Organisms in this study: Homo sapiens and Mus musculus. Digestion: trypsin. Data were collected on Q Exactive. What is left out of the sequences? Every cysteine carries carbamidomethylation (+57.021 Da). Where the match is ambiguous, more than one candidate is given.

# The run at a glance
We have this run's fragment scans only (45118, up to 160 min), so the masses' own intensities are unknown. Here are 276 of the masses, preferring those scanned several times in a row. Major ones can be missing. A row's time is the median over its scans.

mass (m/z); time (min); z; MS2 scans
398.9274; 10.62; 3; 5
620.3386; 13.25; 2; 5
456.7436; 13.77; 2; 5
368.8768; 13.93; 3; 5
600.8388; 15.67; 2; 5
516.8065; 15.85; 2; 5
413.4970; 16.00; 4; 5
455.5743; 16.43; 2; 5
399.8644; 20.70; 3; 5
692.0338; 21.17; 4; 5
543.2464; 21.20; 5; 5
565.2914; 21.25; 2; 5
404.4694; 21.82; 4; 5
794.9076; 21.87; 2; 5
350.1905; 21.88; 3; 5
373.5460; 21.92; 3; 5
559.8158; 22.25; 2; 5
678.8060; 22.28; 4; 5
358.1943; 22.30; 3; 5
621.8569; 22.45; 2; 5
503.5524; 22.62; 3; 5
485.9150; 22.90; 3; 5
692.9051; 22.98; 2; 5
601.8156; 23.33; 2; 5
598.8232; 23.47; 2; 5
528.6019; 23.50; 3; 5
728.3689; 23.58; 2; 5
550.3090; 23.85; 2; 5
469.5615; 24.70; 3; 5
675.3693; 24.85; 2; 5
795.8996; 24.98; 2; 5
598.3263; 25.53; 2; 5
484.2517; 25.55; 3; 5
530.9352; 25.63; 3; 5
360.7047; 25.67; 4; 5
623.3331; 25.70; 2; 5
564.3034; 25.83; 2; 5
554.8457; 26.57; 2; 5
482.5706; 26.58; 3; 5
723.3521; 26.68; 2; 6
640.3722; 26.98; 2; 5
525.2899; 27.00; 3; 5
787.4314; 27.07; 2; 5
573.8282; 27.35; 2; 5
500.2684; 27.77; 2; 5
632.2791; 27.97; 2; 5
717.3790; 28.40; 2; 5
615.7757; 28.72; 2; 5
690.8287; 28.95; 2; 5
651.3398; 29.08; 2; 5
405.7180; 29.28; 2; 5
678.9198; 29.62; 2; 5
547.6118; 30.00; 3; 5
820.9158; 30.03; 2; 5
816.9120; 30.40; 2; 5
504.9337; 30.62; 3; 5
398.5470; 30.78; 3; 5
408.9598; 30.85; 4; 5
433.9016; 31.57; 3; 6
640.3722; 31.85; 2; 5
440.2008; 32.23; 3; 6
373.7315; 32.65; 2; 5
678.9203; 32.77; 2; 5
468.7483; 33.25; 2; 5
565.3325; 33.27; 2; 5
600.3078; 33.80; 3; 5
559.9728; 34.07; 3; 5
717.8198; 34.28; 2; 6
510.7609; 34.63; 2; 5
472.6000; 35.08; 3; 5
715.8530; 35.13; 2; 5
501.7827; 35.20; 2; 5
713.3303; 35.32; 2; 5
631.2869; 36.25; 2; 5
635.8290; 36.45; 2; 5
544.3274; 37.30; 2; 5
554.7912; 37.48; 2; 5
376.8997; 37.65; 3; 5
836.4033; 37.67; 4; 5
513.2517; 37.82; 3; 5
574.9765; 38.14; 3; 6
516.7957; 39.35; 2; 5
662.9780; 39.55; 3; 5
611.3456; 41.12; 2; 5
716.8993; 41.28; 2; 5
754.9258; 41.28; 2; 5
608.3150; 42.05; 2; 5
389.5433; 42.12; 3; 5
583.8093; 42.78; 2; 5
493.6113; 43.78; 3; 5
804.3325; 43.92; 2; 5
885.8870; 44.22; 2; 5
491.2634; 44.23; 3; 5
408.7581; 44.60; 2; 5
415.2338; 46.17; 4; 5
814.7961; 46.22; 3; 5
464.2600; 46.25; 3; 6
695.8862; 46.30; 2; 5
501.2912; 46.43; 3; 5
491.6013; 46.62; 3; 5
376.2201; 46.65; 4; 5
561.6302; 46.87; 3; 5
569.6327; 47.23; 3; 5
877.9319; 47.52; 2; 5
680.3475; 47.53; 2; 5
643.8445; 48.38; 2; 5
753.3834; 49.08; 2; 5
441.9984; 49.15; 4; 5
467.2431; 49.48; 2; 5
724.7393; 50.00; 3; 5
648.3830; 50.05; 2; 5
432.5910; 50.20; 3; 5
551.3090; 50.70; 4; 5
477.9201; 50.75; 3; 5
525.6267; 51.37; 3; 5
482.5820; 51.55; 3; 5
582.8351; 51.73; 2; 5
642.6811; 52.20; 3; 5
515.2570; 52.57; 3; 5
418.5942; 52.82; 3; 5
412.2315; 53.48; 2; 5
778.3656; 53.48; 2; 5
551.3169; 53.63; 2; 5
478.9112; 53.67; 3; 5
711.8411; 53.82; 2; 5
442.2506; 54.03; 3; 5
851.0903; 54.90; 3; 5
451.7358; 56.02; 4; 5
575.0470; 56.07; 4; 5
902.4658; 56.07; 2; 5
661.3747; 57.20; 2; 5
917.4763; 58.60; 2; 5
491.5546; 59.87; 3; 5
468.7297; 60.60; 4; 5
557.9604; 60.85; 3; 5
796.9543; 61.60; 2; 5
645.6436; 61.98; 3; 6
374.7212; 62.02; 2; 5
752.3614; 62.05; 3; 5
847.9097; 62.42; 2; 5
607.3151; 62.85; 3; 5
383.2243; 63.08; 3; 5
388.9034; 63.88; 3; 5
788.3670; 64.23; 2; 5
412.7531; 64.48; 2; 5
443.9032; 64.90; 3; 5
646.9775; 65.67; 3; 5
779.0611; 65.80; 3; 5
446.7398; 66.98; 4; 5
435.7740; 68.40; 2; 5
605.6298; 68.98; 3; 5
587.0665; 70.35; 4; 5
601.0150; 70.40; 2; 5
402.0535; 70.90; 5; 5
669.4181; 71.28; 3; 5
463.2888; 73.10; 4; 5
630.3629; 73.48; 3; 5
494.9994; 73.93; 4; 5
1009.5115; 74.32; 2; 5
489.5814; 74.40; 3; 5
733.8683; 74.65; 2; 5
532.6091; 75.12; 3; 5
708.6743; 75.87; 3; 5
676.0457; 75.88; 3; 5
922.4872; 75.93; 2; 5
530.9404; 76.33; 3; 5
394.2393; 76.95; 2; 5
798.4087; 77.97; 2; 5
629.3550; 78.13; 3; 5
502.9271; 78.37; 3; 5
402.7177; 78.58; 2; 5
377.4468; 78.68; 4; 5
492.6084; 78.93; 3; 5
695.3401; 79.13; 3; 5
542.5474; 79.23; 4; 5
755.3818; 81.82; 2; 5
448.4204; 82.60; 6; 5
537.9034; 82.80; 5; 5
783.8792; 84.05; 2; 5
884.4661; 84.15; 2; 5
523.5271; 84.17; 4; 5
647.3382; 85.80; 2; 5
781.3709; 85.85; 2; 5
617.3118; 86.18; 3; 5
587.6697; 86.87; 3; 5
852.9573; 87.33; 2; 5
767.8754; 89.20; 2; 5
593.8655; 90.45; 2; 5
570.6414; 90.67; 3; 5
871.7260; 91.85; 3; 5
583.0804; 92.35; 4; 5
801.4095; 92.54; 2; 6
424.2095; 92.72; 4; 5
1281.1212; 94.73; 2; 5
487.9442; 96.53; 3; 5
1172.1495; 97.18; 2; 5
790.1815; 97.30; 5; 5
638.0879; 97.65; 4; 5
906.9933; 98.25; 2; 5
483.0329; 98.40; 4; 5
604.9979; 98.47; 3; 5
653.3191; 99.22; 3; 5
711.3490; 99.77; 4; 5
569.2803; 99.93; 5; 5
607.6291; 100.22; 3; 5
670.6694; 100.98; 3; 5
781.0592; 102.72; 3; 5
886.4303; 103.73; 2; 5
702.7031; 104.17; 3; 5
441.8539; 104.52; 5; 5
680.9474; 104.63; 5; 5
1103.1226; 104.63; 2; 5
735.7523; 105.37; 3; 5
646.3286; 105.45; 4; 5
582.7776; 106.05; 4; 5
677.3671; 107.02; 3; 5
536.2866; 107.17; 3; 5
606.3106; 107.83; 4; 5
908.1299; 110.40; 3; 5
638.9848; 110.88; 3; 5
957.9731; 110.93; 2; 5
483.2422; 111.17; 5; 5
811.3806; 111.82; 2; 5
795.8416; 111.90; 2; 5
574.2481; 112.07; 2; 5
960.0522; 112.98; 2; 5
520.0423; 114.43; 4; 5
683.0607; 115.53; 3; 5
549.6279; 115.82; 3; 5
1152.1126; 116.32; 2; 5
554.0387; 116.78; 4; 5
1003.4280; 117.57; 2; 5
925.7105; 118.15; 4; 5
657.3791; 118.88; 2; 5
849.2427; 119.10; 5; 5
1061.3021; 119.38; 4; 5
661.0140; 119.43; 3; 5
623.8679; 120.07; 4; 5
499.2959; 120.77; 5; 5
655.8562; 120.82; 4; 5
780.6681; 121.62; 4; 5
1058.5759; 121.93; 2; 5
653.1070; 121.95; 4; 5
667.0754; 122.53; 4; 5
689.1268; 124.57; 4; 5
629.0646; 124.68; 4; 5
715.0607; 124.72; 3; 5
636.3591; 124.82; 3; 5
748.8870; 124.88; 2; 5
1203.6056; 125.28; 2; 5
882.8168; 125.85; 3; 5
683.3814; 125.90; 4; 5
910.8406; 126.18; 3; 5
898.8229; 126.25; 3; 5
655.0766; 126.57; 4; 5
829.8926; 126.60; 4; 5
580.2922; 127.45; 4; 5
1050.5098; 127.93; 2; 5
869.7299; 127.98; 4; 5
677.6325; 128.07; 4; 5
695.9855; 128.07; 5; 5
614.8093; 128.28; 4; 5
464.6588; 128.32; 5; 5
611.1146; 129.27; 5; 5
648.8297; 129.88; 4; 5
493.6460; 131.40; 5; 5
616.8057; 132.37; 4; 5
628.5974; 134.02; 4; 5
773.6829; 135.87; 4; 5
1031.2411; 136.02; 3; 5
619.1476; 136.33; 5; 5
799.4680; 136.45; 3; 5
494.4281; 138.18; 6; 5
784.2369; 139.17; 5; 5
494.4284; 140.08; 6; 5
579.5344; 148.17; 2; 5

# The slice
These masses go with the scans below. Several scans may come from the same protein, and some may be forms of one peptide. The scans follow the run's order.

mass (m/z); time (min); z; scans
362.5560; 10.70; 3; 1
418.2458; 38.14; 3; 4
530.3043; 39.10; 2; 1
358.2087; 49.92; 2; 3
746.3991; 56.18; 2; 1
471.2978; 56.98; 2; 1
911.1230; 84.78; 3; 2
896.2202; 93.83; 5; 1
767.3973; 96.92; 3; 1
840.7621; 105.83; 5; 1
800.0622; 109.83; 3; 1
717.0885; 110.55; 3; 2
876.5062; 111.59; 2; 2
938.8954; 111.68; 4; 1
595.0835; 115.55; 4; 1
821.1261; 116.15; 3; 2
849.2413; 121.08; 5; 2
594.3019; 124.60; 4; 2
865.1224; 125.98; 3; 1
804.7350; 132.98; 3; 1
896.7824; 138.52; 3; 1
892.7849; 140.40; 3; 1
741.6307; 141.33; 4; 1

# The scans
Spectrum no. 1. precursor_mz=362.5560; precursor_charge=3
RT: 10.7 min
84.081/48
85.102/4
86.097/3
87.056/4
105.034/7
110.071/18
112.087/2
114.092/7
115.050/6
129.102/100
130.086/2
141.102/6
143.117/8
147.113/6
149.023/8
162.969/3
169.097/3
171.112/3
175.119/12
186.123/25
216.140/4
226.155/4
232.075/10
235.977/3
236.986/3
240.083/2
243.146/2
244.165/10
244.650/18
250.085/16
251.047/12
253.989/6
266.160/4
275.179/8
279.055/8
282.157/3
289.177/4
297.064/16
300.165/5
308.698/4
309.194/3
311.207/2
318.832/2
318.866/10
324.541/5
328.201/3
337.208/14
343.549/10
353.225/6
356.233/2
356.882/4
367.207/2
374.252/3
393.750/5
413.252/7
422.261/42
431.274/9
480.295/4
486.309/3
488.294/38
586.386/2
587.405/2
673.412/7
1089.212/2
Explained peaks:
84.081  K-NH3 immonium
86.097  L/I immonium
87.056  a2
112.087  R-NH3 immonium
115.050  b2
175.119  y1
216.140  y4++
243.146  b3
244.650  y5++
282.157  b4-H2O
300.165  b4
308.698  y6++
324.541  y10+++
328.201  b8++
337.208  y7++
343.549  y11+++
356.882  p-NH3+++
374.252  y3
393.750  y8++
413.252  b5
422.261  y9++
431.274  y4
486.309  y10++
488.294  y5
673.412  y7
Hits: {"GGKGLGKGGAKR": 0.99}
Protein: Histone H4 (H4C1, P62805)

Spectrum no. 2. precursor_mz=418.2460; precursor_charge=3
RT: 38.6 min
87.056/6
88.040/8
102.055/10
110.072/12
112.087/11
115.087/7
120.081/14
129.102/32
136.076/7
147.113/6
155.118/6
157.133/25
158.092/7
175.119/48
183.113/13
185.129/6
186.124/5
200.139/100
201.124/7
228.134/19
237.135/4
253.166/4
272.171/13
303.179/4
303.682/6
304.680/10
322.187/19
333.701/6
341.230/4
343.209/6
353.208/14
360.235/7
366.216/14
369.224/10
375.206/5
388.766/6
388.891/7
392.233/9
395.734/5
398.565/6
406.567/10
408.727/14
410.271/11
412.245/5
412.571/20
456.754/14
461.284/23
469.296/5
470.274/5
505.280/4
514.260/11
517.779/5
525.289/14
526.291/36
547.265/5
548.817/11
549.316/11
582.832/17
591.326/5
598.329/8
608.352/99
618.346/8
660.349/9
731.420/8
Explained peaks:
87.056  N immonium
102.055  E immonium
112.087  R-NH3 immonium
157.133  a2
158.092  y1-NH3
175.119  y1
185.129  b2
272.171  y2
341.230  b3
392.233  y6++
412.245  p-H2O+++
412.571  p-NH3+++
456.754  y7++
470.274  b4
525.289  y4-NH3
526.291  y8-NH3++
582.832  y9-NH3++
598.329  b5
Hits: {"ALREQLNRPR": 0.99}
Protein: Small ribosomal subunit protein mS34 (MRPS34, P82930)

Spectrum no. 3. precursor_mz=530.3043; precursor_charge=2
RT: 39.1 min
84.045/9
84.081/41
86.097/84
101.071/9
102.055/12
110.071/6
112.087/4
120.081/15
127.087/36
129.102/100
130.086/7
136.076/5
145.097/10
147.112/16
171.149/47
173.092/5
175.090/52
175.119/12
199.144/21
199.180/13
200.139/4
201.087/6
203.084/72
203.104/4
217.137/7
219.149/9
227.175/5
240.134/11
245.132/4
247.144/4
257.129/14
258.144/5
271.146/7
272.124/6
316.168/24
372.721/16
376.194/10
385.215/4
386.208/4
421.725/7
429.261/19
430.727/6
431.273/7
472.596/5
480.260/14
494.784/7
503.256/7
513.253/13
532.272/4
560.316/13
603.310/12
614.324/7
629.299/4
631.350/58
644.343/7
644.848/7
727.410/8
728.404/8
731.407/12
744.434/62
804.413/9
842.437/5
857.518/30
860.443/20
Explained peaks:
84.045  E-H2O immonium
84.081  K-NH3 immonium
86.097  L/I immonium
101.071  Q immonium
102.055  E immonium
112.087  R-NH3 immonium
129.102  y1-H2O
130.086  y1-NH3
147.112  y1
173.092  int(AE-CO)
175.090  a2
199.180  int(II-CO)
201.087  int(AE)
203.084  b2
217.137  int(MI-CO)
227.175  int(II)
245.132  int(MI)
258.144  y2-NH3
316.168  b3
372.721  y6++
431.273  y3
494.784  y8++
560.316  y4
614.324  y5-NH3
631.350  y5
727.410  y6-NH3
744.434  y6
857.518  y7
Hits: {"AMIIAERQK": 0.75, "AMILAERQK": 0.25}
Protein: Small ribosomal subunit protein mS34 (MRPS34, P82930)

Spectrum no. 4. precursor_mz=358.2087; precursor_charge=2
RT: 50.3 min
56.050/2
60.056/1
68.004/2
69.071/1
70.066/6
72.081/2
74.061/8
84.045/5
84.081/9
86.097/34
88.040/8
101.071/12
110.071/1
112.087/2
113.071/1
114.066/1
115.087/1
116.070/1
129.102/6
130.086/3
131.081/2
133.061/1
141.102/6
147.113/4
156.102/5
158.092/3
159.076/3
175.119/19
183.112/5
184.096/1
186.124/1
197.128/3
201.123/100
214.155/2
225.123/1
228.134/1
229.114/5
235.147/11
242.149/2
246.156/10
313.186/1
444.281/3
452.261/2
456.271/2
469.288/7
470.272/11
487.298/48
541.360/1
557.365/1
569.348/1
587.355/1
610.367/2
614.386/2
Explained peaks: none made
Hits: no reliable match

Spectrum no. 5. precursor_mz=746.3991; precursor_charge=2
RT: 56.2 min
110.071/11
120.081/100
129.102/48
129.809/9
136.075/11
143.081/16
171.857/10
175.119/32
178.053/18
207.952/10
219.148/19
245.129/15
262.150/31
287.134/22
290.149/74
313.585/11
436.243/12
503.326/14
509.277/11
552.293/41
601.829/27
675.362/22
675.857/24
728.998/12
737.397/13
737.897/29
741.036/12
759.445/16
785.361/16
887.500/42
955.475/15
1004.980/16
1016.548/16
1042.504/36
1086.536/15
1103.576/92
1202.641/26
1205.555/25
Explained peaks:
120.081  F immonium
143.081  b2
175.119  y1
262.150  y2
290.149  b3
503.326  y4
552.293  y9++
601.829  y10++
675.362  y11++
675.857  y11++ iso1
737.397  p-H2O++
759.445  y6
887.500  y7
1016.548  y8
1103.576  y9
1202.641  y10
Hits: {"AAFVSEQQQKLSR": 0.99}
Protein: Integrin alpha-3 (ITGA3, P26006)

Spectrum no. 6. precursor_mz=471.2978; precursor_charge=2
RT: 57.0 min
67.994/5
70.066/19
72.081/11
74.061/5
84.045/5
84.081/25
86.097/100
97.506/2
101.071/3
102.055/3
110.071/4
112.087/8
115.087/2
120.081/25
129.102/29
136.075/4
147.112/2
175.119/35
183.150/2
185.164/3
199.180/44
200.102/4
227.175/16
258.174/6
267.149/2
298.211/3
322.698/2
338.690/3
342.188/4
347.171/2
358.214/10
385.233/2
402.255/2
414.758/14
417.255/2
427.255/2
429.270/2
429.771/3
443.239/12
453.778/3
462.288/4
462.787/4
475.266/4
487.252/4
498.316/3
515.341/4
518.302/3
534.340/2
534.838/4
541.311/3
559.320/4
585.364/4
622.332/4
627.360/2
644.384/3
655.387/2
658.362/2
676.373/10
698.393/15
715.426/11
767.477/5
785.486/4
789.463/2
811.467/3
Explained peaks:
84.045  E-H2O immonium
86.097  L/I immonium
102.055  E immonium
112.087  R-NH3 immonium
175.119  y1
199.180  a2
227.175  b2
258.174  y4++
298.211  b3
322.698  y5++
358.214  y6++
385.233  y3-NH3
402.255  y3
414.758  y7++
427.255  b4
462.288  p-H2O++
462.787  p-NH3++
498.316  y4-NH3
515.341  y4
627.360  y5-NH3
644.384  y5
698.393  y6-NH3
715.426  y6
767.477  b7
811.467  y7-NH3
Hits: {"LIAELARR": 0.95}
Protein: Small ribosomal subunit protein mS34 (MRPS34, P82930) (or a close relative)
Probably mixed in: KAQFFLGTTNKR [z=3] - y3 417.255, b4 475.266, y4 518.302, b5 622.332, y6 676.373

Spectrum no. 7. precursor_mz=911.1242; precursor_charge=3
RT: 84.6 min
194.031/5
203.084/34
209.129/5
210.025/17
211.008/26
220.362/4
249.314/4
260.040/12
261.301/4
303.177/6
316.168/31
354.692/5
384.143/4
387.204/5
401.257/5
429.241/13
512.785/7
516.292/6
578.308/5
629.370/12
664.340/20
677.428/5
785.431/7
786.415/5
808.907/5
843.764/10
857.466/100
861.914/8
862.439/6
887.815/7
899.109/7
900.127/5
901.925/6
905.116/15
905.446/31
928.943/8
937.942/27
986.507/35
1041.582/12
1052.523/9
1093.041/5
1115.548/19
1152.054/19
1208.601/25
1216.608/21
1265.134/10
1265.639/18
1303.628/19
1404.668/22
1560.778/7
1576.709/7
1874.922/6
Explained peaks:
203.084  b2
303.177  y2
316.168  b3
429.241  y7++
512.785  b9-NH3++
516.292  y4
629.370  y5
664.340  b12++
785.431  b7
808.907  b15++
843.764  y22+++
857.466  y7
905.116  p-H2O+++
905.446  p-NH3+++
928.943  b17-H2O++
937.942  b17++
986.507  y8
1041.582  b9
1115.548  y9
1152.054  y20++
1208.601  y21++
1216.608  y10
1265.134  y22++
1265.639  y22++ iso1
1303.628  y11
1404.668  y12
1576.709  y14
Hits: {"AMIIAERQKNGDTSTEEPMLNVQR": 0.99}
Protein: Small ribosomal subunit protein mS34 (MRPS34, P82930)

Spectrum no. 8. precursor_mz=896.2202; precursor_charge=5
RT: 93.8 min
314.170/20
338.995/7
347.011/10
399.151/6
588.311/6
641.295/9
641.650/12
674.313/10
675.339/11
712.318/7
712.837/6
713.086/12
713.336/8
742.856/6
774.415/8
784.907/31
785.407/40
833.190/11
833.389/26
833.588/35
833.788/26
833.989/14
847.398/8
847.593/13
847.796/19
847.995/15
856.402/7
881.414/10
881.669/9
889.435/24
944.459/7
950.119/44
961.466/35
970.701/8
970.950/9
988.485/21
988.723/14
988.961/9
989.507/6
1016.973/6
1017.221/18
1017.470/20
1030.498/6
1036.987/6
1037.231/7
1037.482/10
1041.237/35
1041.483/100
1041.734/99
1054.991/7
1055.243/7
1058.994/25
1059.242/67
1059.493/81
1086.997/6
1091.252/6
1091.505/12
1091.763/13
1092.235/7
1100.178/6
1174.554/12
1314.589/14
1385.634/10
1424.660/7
Explained peaks:
314.170  b3
588.311  y5
674.313  b13-H2O++
675.339  y6
712.318  b7
742.856  y14++
774.415  y7
833.190  y38^5
833.389  y38^5 iso1
833.588  y38^5 iso2
833.788  y38^5 iso3
847.398  y39^5
847.593  y39^5 iso1
847.796  y39^5 iso2
847.995  y39^5 iso3
889.435  y8
950.119  y26+++
961.466  y18++
1037.482  y28+++
1174.554  y32+++
1424.660  y26++
Hits: {"LEAPDADELPKGEFDPGQDTYQHPPKDSSGQHVDVSPTSQR selected as M+2": 0.90}

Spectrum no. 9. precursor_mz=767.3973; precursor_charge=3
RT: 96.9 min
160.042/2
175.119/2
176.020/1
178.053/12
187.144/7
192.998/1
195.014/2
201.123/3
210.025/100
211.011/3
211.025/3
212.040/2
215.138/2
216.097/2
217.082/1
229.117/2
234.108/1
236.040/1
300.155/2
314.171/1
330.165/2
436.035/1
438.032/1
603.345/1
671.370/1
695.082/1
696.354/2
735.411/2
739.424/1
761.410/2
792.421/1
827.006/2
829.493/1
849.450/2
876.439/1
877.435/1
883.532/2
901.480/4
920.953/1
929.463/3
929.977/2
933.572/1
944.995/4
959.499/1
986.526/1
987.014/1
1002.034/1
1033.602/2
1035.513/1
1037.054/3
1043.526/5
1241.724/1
Explained peaks:
175.119  y1
187.144  a2
215.138  b2
330.165  b3
735.411  y13++
792.421  y14++
849.450  y15++
883.532  y8
920.953  y16-NH3++
929.463  y16++
1043.526  y18++
1241.724  y11
Hits: {"TIDLCNNPMTKEPKLEAAVR": 0.90}
Protein: UDP-glucose:glycoprotein glucosyltransferase 1 (UGGT1, Q9NYU2)

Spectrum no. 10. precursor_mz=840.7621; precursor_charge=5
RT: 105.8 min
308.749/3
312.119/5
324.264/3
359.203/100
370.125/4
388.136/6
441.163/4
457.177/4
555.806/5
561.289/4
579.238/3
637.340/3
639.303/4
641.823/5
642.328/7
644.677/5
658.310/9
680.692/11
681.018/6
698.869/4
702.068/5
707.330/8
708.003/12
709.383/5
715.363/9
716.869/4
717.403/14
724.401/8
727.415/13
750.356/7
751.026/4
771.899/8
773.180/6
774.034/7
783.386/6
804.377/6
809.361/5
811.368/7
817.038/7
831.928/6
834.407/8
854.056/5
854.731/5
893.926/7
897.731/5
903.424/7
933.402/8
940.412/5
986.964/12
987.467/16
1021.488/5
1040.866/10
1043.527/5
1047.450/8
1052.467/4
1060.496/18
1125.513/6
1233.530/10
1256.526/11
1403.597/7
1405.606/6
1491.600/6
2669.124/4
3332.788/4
Explained peaks:
359.203  y6++
370.125  int(EEE-H2O)
388.136  int(EEE)
561.289  b5
639.303  y16+++
641.823  y11++
642.328  y11++ iso1
658.310  y17+++
707.330  y18+++
715.363  y12++
717.403  y6
750.356  y19+++
771.899  y13++
774.034  y20+++
804.377  b7
817.038  y21+++
893.926  y15++
933.402  b8
986.964  y17++
987.467  y17++ iso1
1047.450  b9
1060.496  y18++
1233.530  b11
1491.600  b13
Hits: {"SSVMRENENGEEEEEEAEFGEEDLFHQQGDPRTTSR selected as M+2": 0.90}
Protein: Lamin-B2 (LMNB2, Q03252)

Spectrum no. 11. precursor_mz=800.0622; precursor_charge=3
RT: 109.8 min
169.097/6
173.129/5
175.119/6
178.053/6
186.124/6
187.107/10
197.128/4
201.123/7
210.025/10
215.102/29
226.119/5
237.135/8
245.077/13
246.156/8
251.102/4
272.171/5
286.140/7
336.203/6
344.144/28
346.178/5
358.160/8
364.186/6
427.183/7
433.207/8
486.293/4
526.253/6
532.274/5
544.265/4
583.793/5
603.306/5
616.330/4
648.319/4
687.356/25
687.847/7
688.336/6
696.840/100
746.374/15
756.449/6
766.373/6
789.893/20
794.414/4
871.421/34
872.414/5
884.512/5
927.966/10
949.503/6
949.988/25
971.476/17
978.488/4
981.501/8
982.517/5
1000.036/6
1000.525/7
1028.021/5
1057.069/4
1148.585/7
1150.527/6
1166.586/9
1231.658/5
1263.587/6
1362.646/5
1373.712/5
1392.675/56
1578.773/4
Explained peaks:
173.129  int(LS-CO)
175.119  y1
187.107  a2
197.128  int(VP)
201.123  int(LS)
215.102  b2
245.077  int(DE)
246.156  y2
251.102  int(YS)
344.144  b3
346.178  int(SLY-H2O)
358.160  int(DEL)
364.186  int(SLY)
526.253  b5-H2O
544.265  b5
583.793  y10++
603.306  y5
648.319  y11++
696.840  y12++
746.374  y13++
766.373  y6
789.893  y14++
871.421  y15++
927.966  y16++
971.476  y17++
981.501  y8
1028.021  y18++
1166.586  y10
1392.675  y12
1578.773  y14
Hits: {"VDELSLYSVPEGQSKYVEEAR": 0.99}
Protein: MICOS complex subunit MIC26 (APOO, Q9BUR5)

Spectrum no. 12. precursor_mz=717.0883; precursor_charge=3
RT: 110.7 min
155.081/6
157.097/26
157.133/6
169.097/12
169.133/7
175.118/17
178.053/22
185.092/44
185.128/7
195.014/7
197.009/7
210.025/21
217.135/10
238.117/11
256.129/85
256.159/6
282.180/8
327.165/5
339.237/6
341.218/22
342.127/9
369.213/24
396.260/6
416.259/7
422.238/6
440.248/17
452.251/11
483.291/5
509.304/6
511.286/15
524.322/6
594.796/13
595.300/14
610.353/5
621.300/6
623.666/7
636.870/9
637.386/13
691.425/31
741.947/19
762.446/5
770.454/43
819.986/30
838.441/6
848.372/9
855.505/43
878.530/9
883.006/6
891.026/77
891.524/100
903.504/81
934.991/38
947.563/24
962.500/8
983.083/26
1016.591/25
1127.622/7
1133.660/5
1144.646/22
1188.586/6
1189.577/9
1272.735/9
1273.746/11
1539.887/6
Explained peaks:
155.081  int(GP)
157.097  a2
157.133  int(AI-CO)
169.097  int(PA)
175.118  y1
185.092  b2
185.128  int(AI)
238.117  b3-H2O
256.129  b3
282.180  int(PAI)
339.237  int(PIK)
341.218  a4
369.213  b4
396.260  int(GPIK)
416.259  y3
422.238  b5-H2O
440.248  b5
452.251  y7++
483.291  a6
511.286  b6
610.353  b7
636.870  y10++
691.425  y5
741.947  y12++
770.454  y13++
819.986  y14++
855.505  y15++
891.026  y16++
891.524  y16++ iso1
903.504  y7
947.563  y17++
983.083  y18++
1016.591  y8
1127.622  y9-NH3
1133.660  b12
1144.646  y9
1272.735  y10
1273.746  y10 iso1
1539.887  y13
Hits: {"SPAIAAVGPIKQLPDFKQIR": 0.99}
Protein: Mitochondrial-processing peptidase subunit beta (PMPCB, O75439)

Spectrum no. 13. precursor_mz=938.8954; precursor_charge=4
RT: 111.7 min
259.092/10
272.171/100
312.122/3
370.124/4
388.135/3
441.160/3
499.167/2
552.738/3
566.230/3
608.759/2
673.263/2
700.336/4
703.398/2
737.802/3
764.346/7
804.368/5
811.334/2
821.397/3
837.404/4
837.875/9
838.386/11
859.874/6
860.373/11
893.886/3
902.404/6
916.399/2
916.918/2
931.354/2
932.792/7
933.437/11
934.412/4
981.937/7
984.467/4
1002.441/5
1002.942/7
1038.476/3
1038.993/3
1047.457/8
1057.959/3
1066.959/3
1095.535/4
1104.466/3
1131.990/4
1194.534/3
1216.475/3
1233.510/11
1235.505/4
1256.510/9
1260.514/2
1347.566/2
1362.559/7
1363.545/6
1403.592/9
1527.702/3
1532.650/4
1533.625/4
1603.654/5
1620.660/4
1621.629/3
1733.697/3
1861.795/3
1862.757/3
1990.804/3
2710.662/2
Explained peaks:
259.092  int(EE)
272.171  y2
370.124  int(EEE-H2O)
388.135  int(EEE)
552.738  b10++
608.759  b11-NH3++
673.263  b12-NH3++
700.336  y6
737.802  b13-NH3++
764.346  y13++
804.368  b7
837.404  y7
837.875  y14++
893.886  y15-NH3++
902.404  y15++
916.399  b8-NH3
931.354  b16-NH3++
984.467  y8
1002.441  y17++
1002.942  y17++ iso1
1047.457  b9
1057.959  y18-H2O++
1066.959  y18++
1104.466  b10
1216.475  b11-NH3
1233.510  b11
1260.514  y21++
1362.559  b12
1527.702  y13
1620.660  b14
Hits: {"SSVMRENENGEEEEEEAEFGEEDLFHQQGDPR": 0.90}
Protein: Lamin-B2 (LMNB2, Q03252)

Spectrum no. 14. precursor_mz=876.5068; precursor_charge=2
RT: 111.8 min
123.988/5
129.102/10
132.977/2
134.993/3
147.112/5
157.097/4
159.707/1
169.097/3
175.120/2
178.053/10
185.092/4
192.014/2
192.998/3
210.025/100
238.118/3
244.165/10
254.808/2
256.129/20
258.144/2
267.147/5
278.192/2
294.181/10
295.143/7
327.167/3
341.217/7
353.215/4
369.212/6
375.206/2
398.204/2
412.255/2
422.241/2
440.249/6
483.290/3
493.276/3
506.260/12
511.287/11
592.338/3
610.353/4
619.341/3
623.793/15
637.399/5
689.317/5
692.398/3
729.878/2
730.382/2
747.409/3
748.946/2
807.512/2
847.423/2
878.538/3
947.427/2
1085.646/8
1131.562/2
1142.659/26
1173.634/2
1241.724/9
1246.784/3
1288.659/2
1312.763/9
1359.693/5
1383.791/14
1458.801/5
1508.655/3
Compared with scan 12, this peptide measures about 397.24 Da lighter. Shared peaks include scan 12's b2, b3, b4, b5, b6 and b7. Shifted by that mass: that scan's y5 to 294.181 (y2 here), y7 to 506.260 (y4 here), y8 to 619.341 (y5 here), y9 to 747.409 (y6 here), y13 to 1142.659 (y10 here).
Explained peaks:
129.102  y1-H2O
147.112  y1
157.097  a2
169.097  int(PA)
185.092  b2
238.118  b3-H2O
256.129  b3
294.181  y2
341.217  a4
353.215  int(PAIA)
369.212  b4
412.255  a5
422.241  b5-H2O
440.249  b5
483.290  a6
493.276  b6-H2O
506.260  y4
511.287  b6
592.338  b7-H2O
610.353  b7
619.341  y5
692.398  y13++
730.382  y6-NH3
747.409  y6
748.946  y14++
1142.659  y10
1241.724  y11
1312.763  y12
1383.791  y13
Hits: {"SPAIAAVGPIKQLPDFK": 0.99}
Protein: Mitochondrial-processing peptidase subunit beta (PMPCB, O75439)

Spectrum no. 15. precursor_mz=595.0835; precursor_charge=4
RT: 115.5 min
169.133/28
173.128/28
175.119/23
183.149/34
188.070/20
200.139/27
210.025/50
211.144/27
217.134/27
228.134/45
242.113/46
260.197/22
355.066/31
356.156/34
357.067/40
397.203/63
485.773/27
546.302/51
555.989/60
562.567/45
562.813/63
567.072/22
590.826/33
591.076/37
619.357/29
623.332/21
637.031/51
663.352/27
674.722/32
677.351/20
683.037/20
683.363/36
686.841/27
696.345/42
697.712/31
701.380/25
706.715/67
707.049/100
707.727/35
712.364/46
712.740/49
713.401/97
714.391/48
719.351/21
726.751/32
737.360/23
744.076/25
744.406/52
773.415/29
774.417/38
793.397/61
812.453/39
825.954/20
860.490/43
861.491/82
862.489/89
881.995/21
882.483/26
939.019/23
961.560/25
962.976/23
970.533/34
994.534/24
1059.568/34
Explained peaks: none made
Hits: unidentified

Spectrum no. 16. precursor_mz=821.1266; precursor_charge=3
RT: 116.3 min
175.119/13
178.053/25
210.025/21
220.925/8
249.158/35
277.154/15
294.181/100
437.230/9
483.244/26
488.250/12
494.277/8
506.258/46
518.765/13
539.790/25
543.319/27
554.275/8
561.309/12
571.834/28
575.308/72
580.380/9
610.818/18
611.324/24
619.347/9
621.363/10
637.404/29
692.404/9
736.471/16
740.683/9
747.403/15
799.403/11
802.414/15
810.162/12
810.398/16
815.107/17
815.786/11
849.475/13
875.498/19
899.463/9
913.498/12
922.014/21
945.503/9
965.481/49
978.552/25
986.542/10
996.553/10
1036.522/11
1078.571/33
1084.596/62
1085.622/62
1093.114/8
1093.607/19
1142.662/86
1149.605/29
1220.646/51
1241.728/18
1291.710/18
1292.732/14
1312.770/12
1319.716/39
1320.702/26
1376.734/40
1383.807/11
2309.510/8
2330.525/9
Relative to scan 14, the neutral mass is about 709.36 Da heavier. The peaks in common include scan 14's y4, y5, y6, y10, y11, y12, y13 and y13++. Shifted by that mass: that scan's b3 to 965.481 (b8 here), b4 to 1078.571 (b9 here), b5 to 1149.605 (b10 here), b6 to 1220.646 (b11 here), b7 to 1319.716 (b12 here).
Explained peaks:
249.158  a2
277.154  b2
294.181  y2
483.244  b8++
488.250  y4-H2O
506.258  y4
539.790  b9++
543.319  y9++
571.834  y10++
575.308  b10++
580.380  int(PIKQL)
610.818  b11++
611.324  b11++ iso1
619.347  y5
621.363  y11++
692.404  y13++
747.403  y6
815.107  p-H2O+++
849.475  b16-NH3++
875.498  y7
913.498  b17-NH3++
922.014  b17++
965.481  b8
978.552  b18++
1078.571  b9
1084.596  b20++
1085.622  y9
1093.114  y20++
1093.607  y20++ iso1
1142.662  y10
1149.605  b10
1220.646  b11
1241.728  y11
1291.710  a12
1312.770  y12
1319.716  b12
1376.734  b13
1383.807  y13
Hits: {"YIYNRSPAIAAVGPIKQLPDFK": 0.99}
Protein: Mitochondrial-processing peptidase subunit beta (PMPCB, O75439)

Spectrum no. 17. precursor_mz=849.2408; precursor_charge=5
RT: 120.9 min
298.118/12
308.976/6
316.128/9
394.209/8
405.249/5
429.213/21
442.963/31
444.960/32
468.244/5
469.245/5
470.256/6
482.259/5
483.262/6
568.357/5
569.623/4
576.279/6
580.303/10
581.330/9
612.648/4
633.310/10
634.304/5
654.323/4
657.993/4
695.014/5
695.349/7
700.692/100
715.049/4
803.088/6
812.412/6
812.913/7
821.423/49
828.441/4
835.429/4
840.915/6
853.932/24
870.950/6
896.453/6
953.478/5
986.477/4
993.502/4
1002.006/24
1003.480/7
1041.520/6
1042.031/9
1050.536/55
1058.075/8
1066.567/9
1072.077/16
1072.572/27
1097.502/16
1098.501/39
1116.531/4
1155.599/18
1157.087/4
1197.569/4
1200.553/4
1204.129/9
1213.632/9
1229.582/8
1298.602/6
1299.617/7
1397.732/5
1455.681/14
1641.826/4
Explained peaks: none made
Hits: unknown

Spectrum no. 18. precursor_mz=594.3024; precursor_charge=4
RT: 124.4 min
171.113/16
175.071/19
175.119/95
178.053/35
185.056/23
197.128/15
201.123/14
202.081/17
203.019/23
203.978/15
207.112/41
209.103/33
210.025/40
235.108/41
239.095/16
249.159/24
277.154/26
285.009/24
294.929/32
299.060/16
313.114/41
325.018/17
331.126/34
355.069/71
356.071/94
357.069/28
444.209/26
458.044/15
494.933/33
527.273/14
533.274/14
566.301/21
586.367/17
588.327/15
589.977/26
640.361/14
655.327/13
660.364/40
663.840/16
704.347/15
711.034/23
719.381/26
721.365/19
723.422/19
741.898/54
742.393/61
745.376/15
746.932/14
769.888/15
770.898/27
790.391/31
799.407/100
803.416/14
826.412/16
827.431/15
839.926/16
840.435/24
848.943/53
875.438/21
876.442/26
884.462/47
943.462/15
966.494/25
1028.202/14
Explained peaks:
175.071  a2
175.119  y1
185.056  b2-H2O
313.114  b3-H2O
331.126  b3
444.209  b4
494.933  y12+++
533.274  y13+++
566.301  y14+++
589.977  y15+++
660.364  y11++
741.898  y12++
742.393  y12++ iso1
799.407  y13++
840.435  y14-NH3++
848.943  y14++
884.462  y15++
Hits: {"DSQLYAVDYETLTRPFSGRR": 0.90}
Protein: Small ribosomal subunit protein mS34 (MRPS34, P82930)

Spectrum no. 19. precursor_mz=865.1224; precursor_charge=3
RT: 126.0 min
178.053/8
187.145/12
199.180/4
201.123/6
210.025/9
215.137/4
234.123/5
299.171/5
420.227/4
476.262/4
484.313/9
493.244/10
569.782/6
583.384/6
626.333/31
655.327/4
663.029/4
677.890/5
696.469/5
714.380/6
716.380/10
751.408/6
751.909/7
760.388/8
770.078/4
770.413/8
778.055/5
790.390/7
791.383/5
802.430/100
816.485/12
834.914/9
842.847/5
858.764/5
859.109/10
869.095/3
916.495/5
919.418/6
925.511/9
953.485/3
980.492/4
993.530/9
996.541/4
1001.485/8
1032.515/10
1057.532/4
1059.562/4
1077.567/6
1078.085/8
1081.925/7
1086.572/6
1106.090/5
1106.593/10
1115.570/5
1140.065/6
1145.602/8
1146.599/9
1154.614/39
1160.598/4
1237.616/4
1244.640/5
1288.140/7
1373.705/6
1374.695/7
Explained peaks:
420.227  int(PPGPA)
626.333  y11++
770.078  y23+++
770.413  y23+++ iso1
790.390  y6
802.430  y24+++
859.109  p-H2O+++
916.495  y17++
993.530  y19++
1077.567  y21++
1106.090  y22++
1106.593  y22++ iso1
1145.602  y23-H2O++
1154.614  y10
Hits: {"TSPPGPAPGPGLALEPPPGLASWRDR": 0.90}
Protein: Acyl-coenzyme A diphosphatase NUDT19 (NUDT19, A8MXV4)

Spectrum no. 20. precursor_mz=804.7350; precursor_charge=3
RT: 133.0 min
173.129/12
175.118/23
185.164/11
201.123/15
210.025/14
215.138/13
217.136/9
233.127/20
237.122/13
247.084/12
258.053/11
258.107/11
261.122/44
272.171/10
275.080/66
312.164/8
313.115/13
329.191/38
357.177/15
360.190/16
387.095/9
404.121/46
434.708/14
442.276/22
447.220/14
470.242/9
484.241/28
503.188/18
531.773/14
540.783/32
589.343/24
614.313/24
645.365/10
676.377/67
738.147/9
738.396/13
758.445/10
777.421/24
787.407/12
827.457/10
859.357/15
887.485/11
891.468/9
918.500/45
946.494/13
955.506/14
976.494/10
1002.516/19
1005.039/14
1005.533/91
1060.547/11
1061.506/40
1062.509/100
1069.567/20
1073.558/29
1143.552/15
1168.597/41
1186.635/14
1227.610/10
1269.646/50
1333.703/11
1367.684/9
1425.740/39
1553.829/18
Explained peaks:
173.129  int(VT-CO)
175.118  y1
201.123  int(VT)
247.084  a2
258.053  b2-NH3
258.107  int(EQ)
272.171  y2
275.080  b2
312.164  y3-NH3
329.191  y3
357.177  int(VEQ)
387.095  b3-NH3
404.121  b3
442.276  y4
503.188  b4
589.343  y5
676.377  y6
777.421  y14++
787.407  y7-H2O
859.357  b7
918.500  y8
946.494  y17-H2O++
955.506  y17++
1005.039  y18++
1005.533  y9
1060.547  y19-H2O++
1062.509  b19-NH3++
1069.567  y19++
1143.552  b10
1168.597  y10
1269.646  y11
1425.740  y13
1553.829  y14
Hits: {"NCEVEQVKGVTYSLESFLGPR": 0.99}
Protein: Phosphatidylserine decarboxylase proenzyme, mitochondrial (PISD, Q9UG56)

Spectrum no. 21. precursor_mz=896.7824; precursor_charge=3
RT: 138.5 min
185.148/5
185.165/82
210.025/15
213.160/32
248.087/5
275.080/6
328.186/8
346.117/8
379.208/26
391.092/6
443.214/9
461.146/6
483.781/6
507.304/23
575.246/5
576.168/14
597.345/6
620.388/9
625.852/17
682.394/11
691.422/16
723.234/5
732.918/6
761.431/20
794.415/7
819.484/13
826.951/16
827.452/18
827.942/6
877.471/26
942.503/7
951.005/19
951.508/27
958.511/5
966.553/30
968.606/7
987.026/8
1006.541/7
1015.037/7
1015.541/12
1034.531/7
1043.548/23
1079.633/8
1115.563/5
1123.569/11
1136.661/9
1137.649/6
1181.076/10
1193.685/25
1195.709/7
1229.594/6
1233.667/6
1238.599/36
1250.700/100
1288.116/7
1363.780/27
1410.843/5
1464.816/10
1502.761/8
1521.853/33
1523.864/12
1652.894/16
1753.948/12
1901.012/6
Explained peaks:
185.165  a2
213.160  b2
275.080  int(CGG)
328.186  b3
346.117  int(CGGA)
379.208  y3
391.092  int(DDC)
443.214  b4
483.781  y8++
507.304  y4
597.345  y11++
620.388  y5
625.852  y12++
682.394  y13++
691.422  y6
732.918  y14++
761.431  y15++
819.484  y7
826.951  y16++
827.452  y16++ iso1
877.471  y17++
942.503  y18-NH3++
951.005  y18++
951.508  y18++ iso1
966.553  y8
1015.037  y20++
1015.541  y20++ iso1
1043.548  y21++
1079.633  y9
1123.569  y22++
1136.661  y10
1181.076  y23++
1193.685  y11
1229.594  y24-H2O++
1233.667  y12-NH3
1238.599  y24++
1250.700  y12
1288.116  y25++
1363.780  y13
1521.853  y15
1652.894  y16
1753.948  y17
1901.012  y18
Hits: {"IVDDCGGAFTMGTIGGGIFQAIKGFR": 0.99}
Protein: Mitochondrial import inner membrane translocase subunit Tim17-A (TIMM17A, Q99595)

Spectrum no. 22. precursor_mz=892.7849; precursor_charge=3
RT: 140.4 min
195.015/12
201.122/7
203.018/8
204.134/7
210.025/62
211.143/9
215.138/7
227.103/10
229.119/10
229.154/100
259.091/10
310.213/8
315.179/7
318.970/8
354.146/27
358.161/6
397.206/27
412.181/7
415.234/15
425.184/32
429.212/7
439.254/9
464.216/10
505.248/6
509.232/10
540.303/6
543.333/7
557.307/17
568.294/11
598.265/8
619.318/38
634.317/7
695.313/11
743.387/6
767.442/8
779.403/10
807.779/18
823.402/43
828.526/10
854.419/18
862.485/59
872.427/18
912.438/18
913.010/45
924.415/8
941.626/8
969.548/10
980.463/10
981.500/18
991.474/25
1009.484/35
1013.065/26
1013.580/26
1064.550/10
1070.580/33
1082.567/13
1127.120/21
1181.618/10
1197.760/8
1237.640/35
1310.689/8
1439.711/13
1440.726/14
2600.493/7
Explained peaks:
211.143  y2-H2O
229.154  y2
310.213  int(PLV)
358.161  int(VEE)
412.181  int(PADQ)
415.234  y3
429.212  int(LWE)
439.254  int(EPLV)
509.232  int(PPADQ)
543.333  y4
557.307  b4
568.294  int(PLVEE)
598.265  int(PADQW)
619.318  y10++
695.313  int(PPADQW)
743.387  b5
854.419  b6-H2O
872.427  b6
1064.550  b8-H2O
1082.567  b8
1181.618  b9
1237.640  y10
1310.689  b10
1439.711  b11
1440.726  b11 iso1
Hits: {"EWKLWEPLVEEPPADQWKWPI": 0.99}
Protein: NADH dehydrogenase [ubiquinone] 1 alpha subcomplex subunit 5 (NDUFA5, Q16718)

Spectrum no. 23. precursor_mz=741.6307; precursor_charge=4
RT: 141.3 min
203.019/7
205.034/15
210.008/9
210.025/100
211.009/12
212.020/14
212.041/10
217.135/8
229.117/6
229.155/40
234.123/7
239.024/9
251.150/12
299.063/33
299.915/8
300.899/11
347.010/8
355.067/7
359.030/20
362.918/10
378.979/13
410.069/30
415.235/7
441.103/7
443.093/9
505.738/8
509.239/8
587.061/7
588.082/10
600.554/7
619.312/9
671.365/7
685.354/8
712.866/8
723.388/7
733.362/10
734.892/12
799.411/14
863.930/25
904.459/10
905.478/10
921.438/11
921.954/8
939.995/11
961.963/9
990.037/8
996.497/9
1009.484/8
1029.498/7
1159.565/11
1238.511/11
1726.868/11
Against scan 22, this peptide measures about 287.16 Da heavier. The peaks in common include scan 22's y2, y3 and y10++. Shifted by that mass: that scan's b6 to 1159.565 (b8 here), b11 to 1726.868 (b13 here).
Explained peaks:
229.155  y2
415.235  y3
619.312  y10++
685.354  b10++
734.892  b11++
799.411  b12++
863.930  b13++
996.497  b16++
1159.565  b8
1726.868  b13
Hits: {"MREWKLWEPLVEEPPADQWKWPI": 0.90}
Protein: NADH dehydrogenase [ubiquinone] 1 alpha subcomplex subunit 5 (NDUFA5, Q16718)

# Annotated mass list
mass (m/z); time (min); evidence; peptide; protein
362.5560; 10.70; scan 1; GGKGLGKGGAKR; H4C1
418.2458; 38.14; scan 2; ALREQLNRPR; MRPS34
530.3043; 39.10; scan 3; AMIIAERQK (I or L uncertain); MRPS34
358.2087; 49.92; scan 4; unknown; -
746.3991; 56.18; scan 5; AAFVSEQQQKLSR; ITGA3
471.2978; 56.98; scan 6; LIAELARR; MRPS34 (or a close relative)
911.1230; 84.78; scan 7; AMIIAERQKNGDTSTEEPMLNVQR; MRPS34
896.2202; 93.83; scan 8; LEAPDADELPKGEFDPGQDTYQHPPKDSSGQHVDVSPTSQR selected as M+2; -
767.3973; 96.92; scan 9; TIDLCNNPMTKEPKLEAAVR; UGGT1
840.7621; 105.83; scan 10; SSVMRENENGEEEEEEAEFGEEDLFHQQGDPRTTSR selected as M+2; LMNB2
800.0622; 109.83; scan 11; VDELSLYSVPEGQSKYVEEAR; APOO
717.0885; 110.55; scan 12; SPAIAAVGPIKQLPDFKQIR; PMPCB
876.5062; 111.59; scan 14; SPAIAAVGPIKQLPDFK; PMPCB
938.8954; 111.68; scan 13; SSVMRENENGEEEEEEAEFGEEDLFHQQGDPR; LMNB2
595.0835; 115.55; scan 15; unknown; -
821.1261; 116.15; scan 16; YIYNRSPAIAAVGPIKQLPDFK; PMPCB
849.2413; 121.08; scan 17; unknown; -
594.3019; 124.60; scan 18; DSQLYAVDYETLTRPFSGRR; MRPS34
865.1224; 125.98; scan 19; TSPPGPAPGPGLALEPPPGLASWRDR; NUDT19
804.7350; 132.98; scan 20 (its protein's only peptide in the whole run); NCEVEQVKGVTYSLESFLGPR; PISD (rests on one peptide)
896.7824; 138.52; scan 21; IVDDCGGAFTMGTIGGGIFQAIKGFR; TIMM17A
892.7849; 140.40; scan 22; EWKLWEPLVEEPPADQWKWPI; NDUFA5
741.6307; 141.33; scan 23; MREWKLWEPLVEEPPADQWKWPI; NDUFA5

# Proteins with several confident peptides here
- Scans 2, 3, 6, 7 and 18: 5 peptides of Small ribosomal subunit protein mS34 (MRPS34, P82930). These scans cover residues 10-17, 20-49 and 172-195 of its 218 residues. 1 of the peptides could also come from a close relative.
- Scans 10 and 13: 2 peptides of Lamin-B2 (LMNB2, Q03252). These scans cover residues 580-615 of its 620 residues.
- Scans 12, 14 and 16: 3 peptides of Mitochondrial-processing peptidase subunit beta (PMPCB, O75439). These scans cover residues 457-481 of its 489 residues.
- Scans 22 and 23: 2 peptides of NADH dehydrogenase [ubiquinone] 1 alpha subcomplex subunit 5 (NDUFA5, Q16718). These scans cover residues 94-116 of its 116 residues.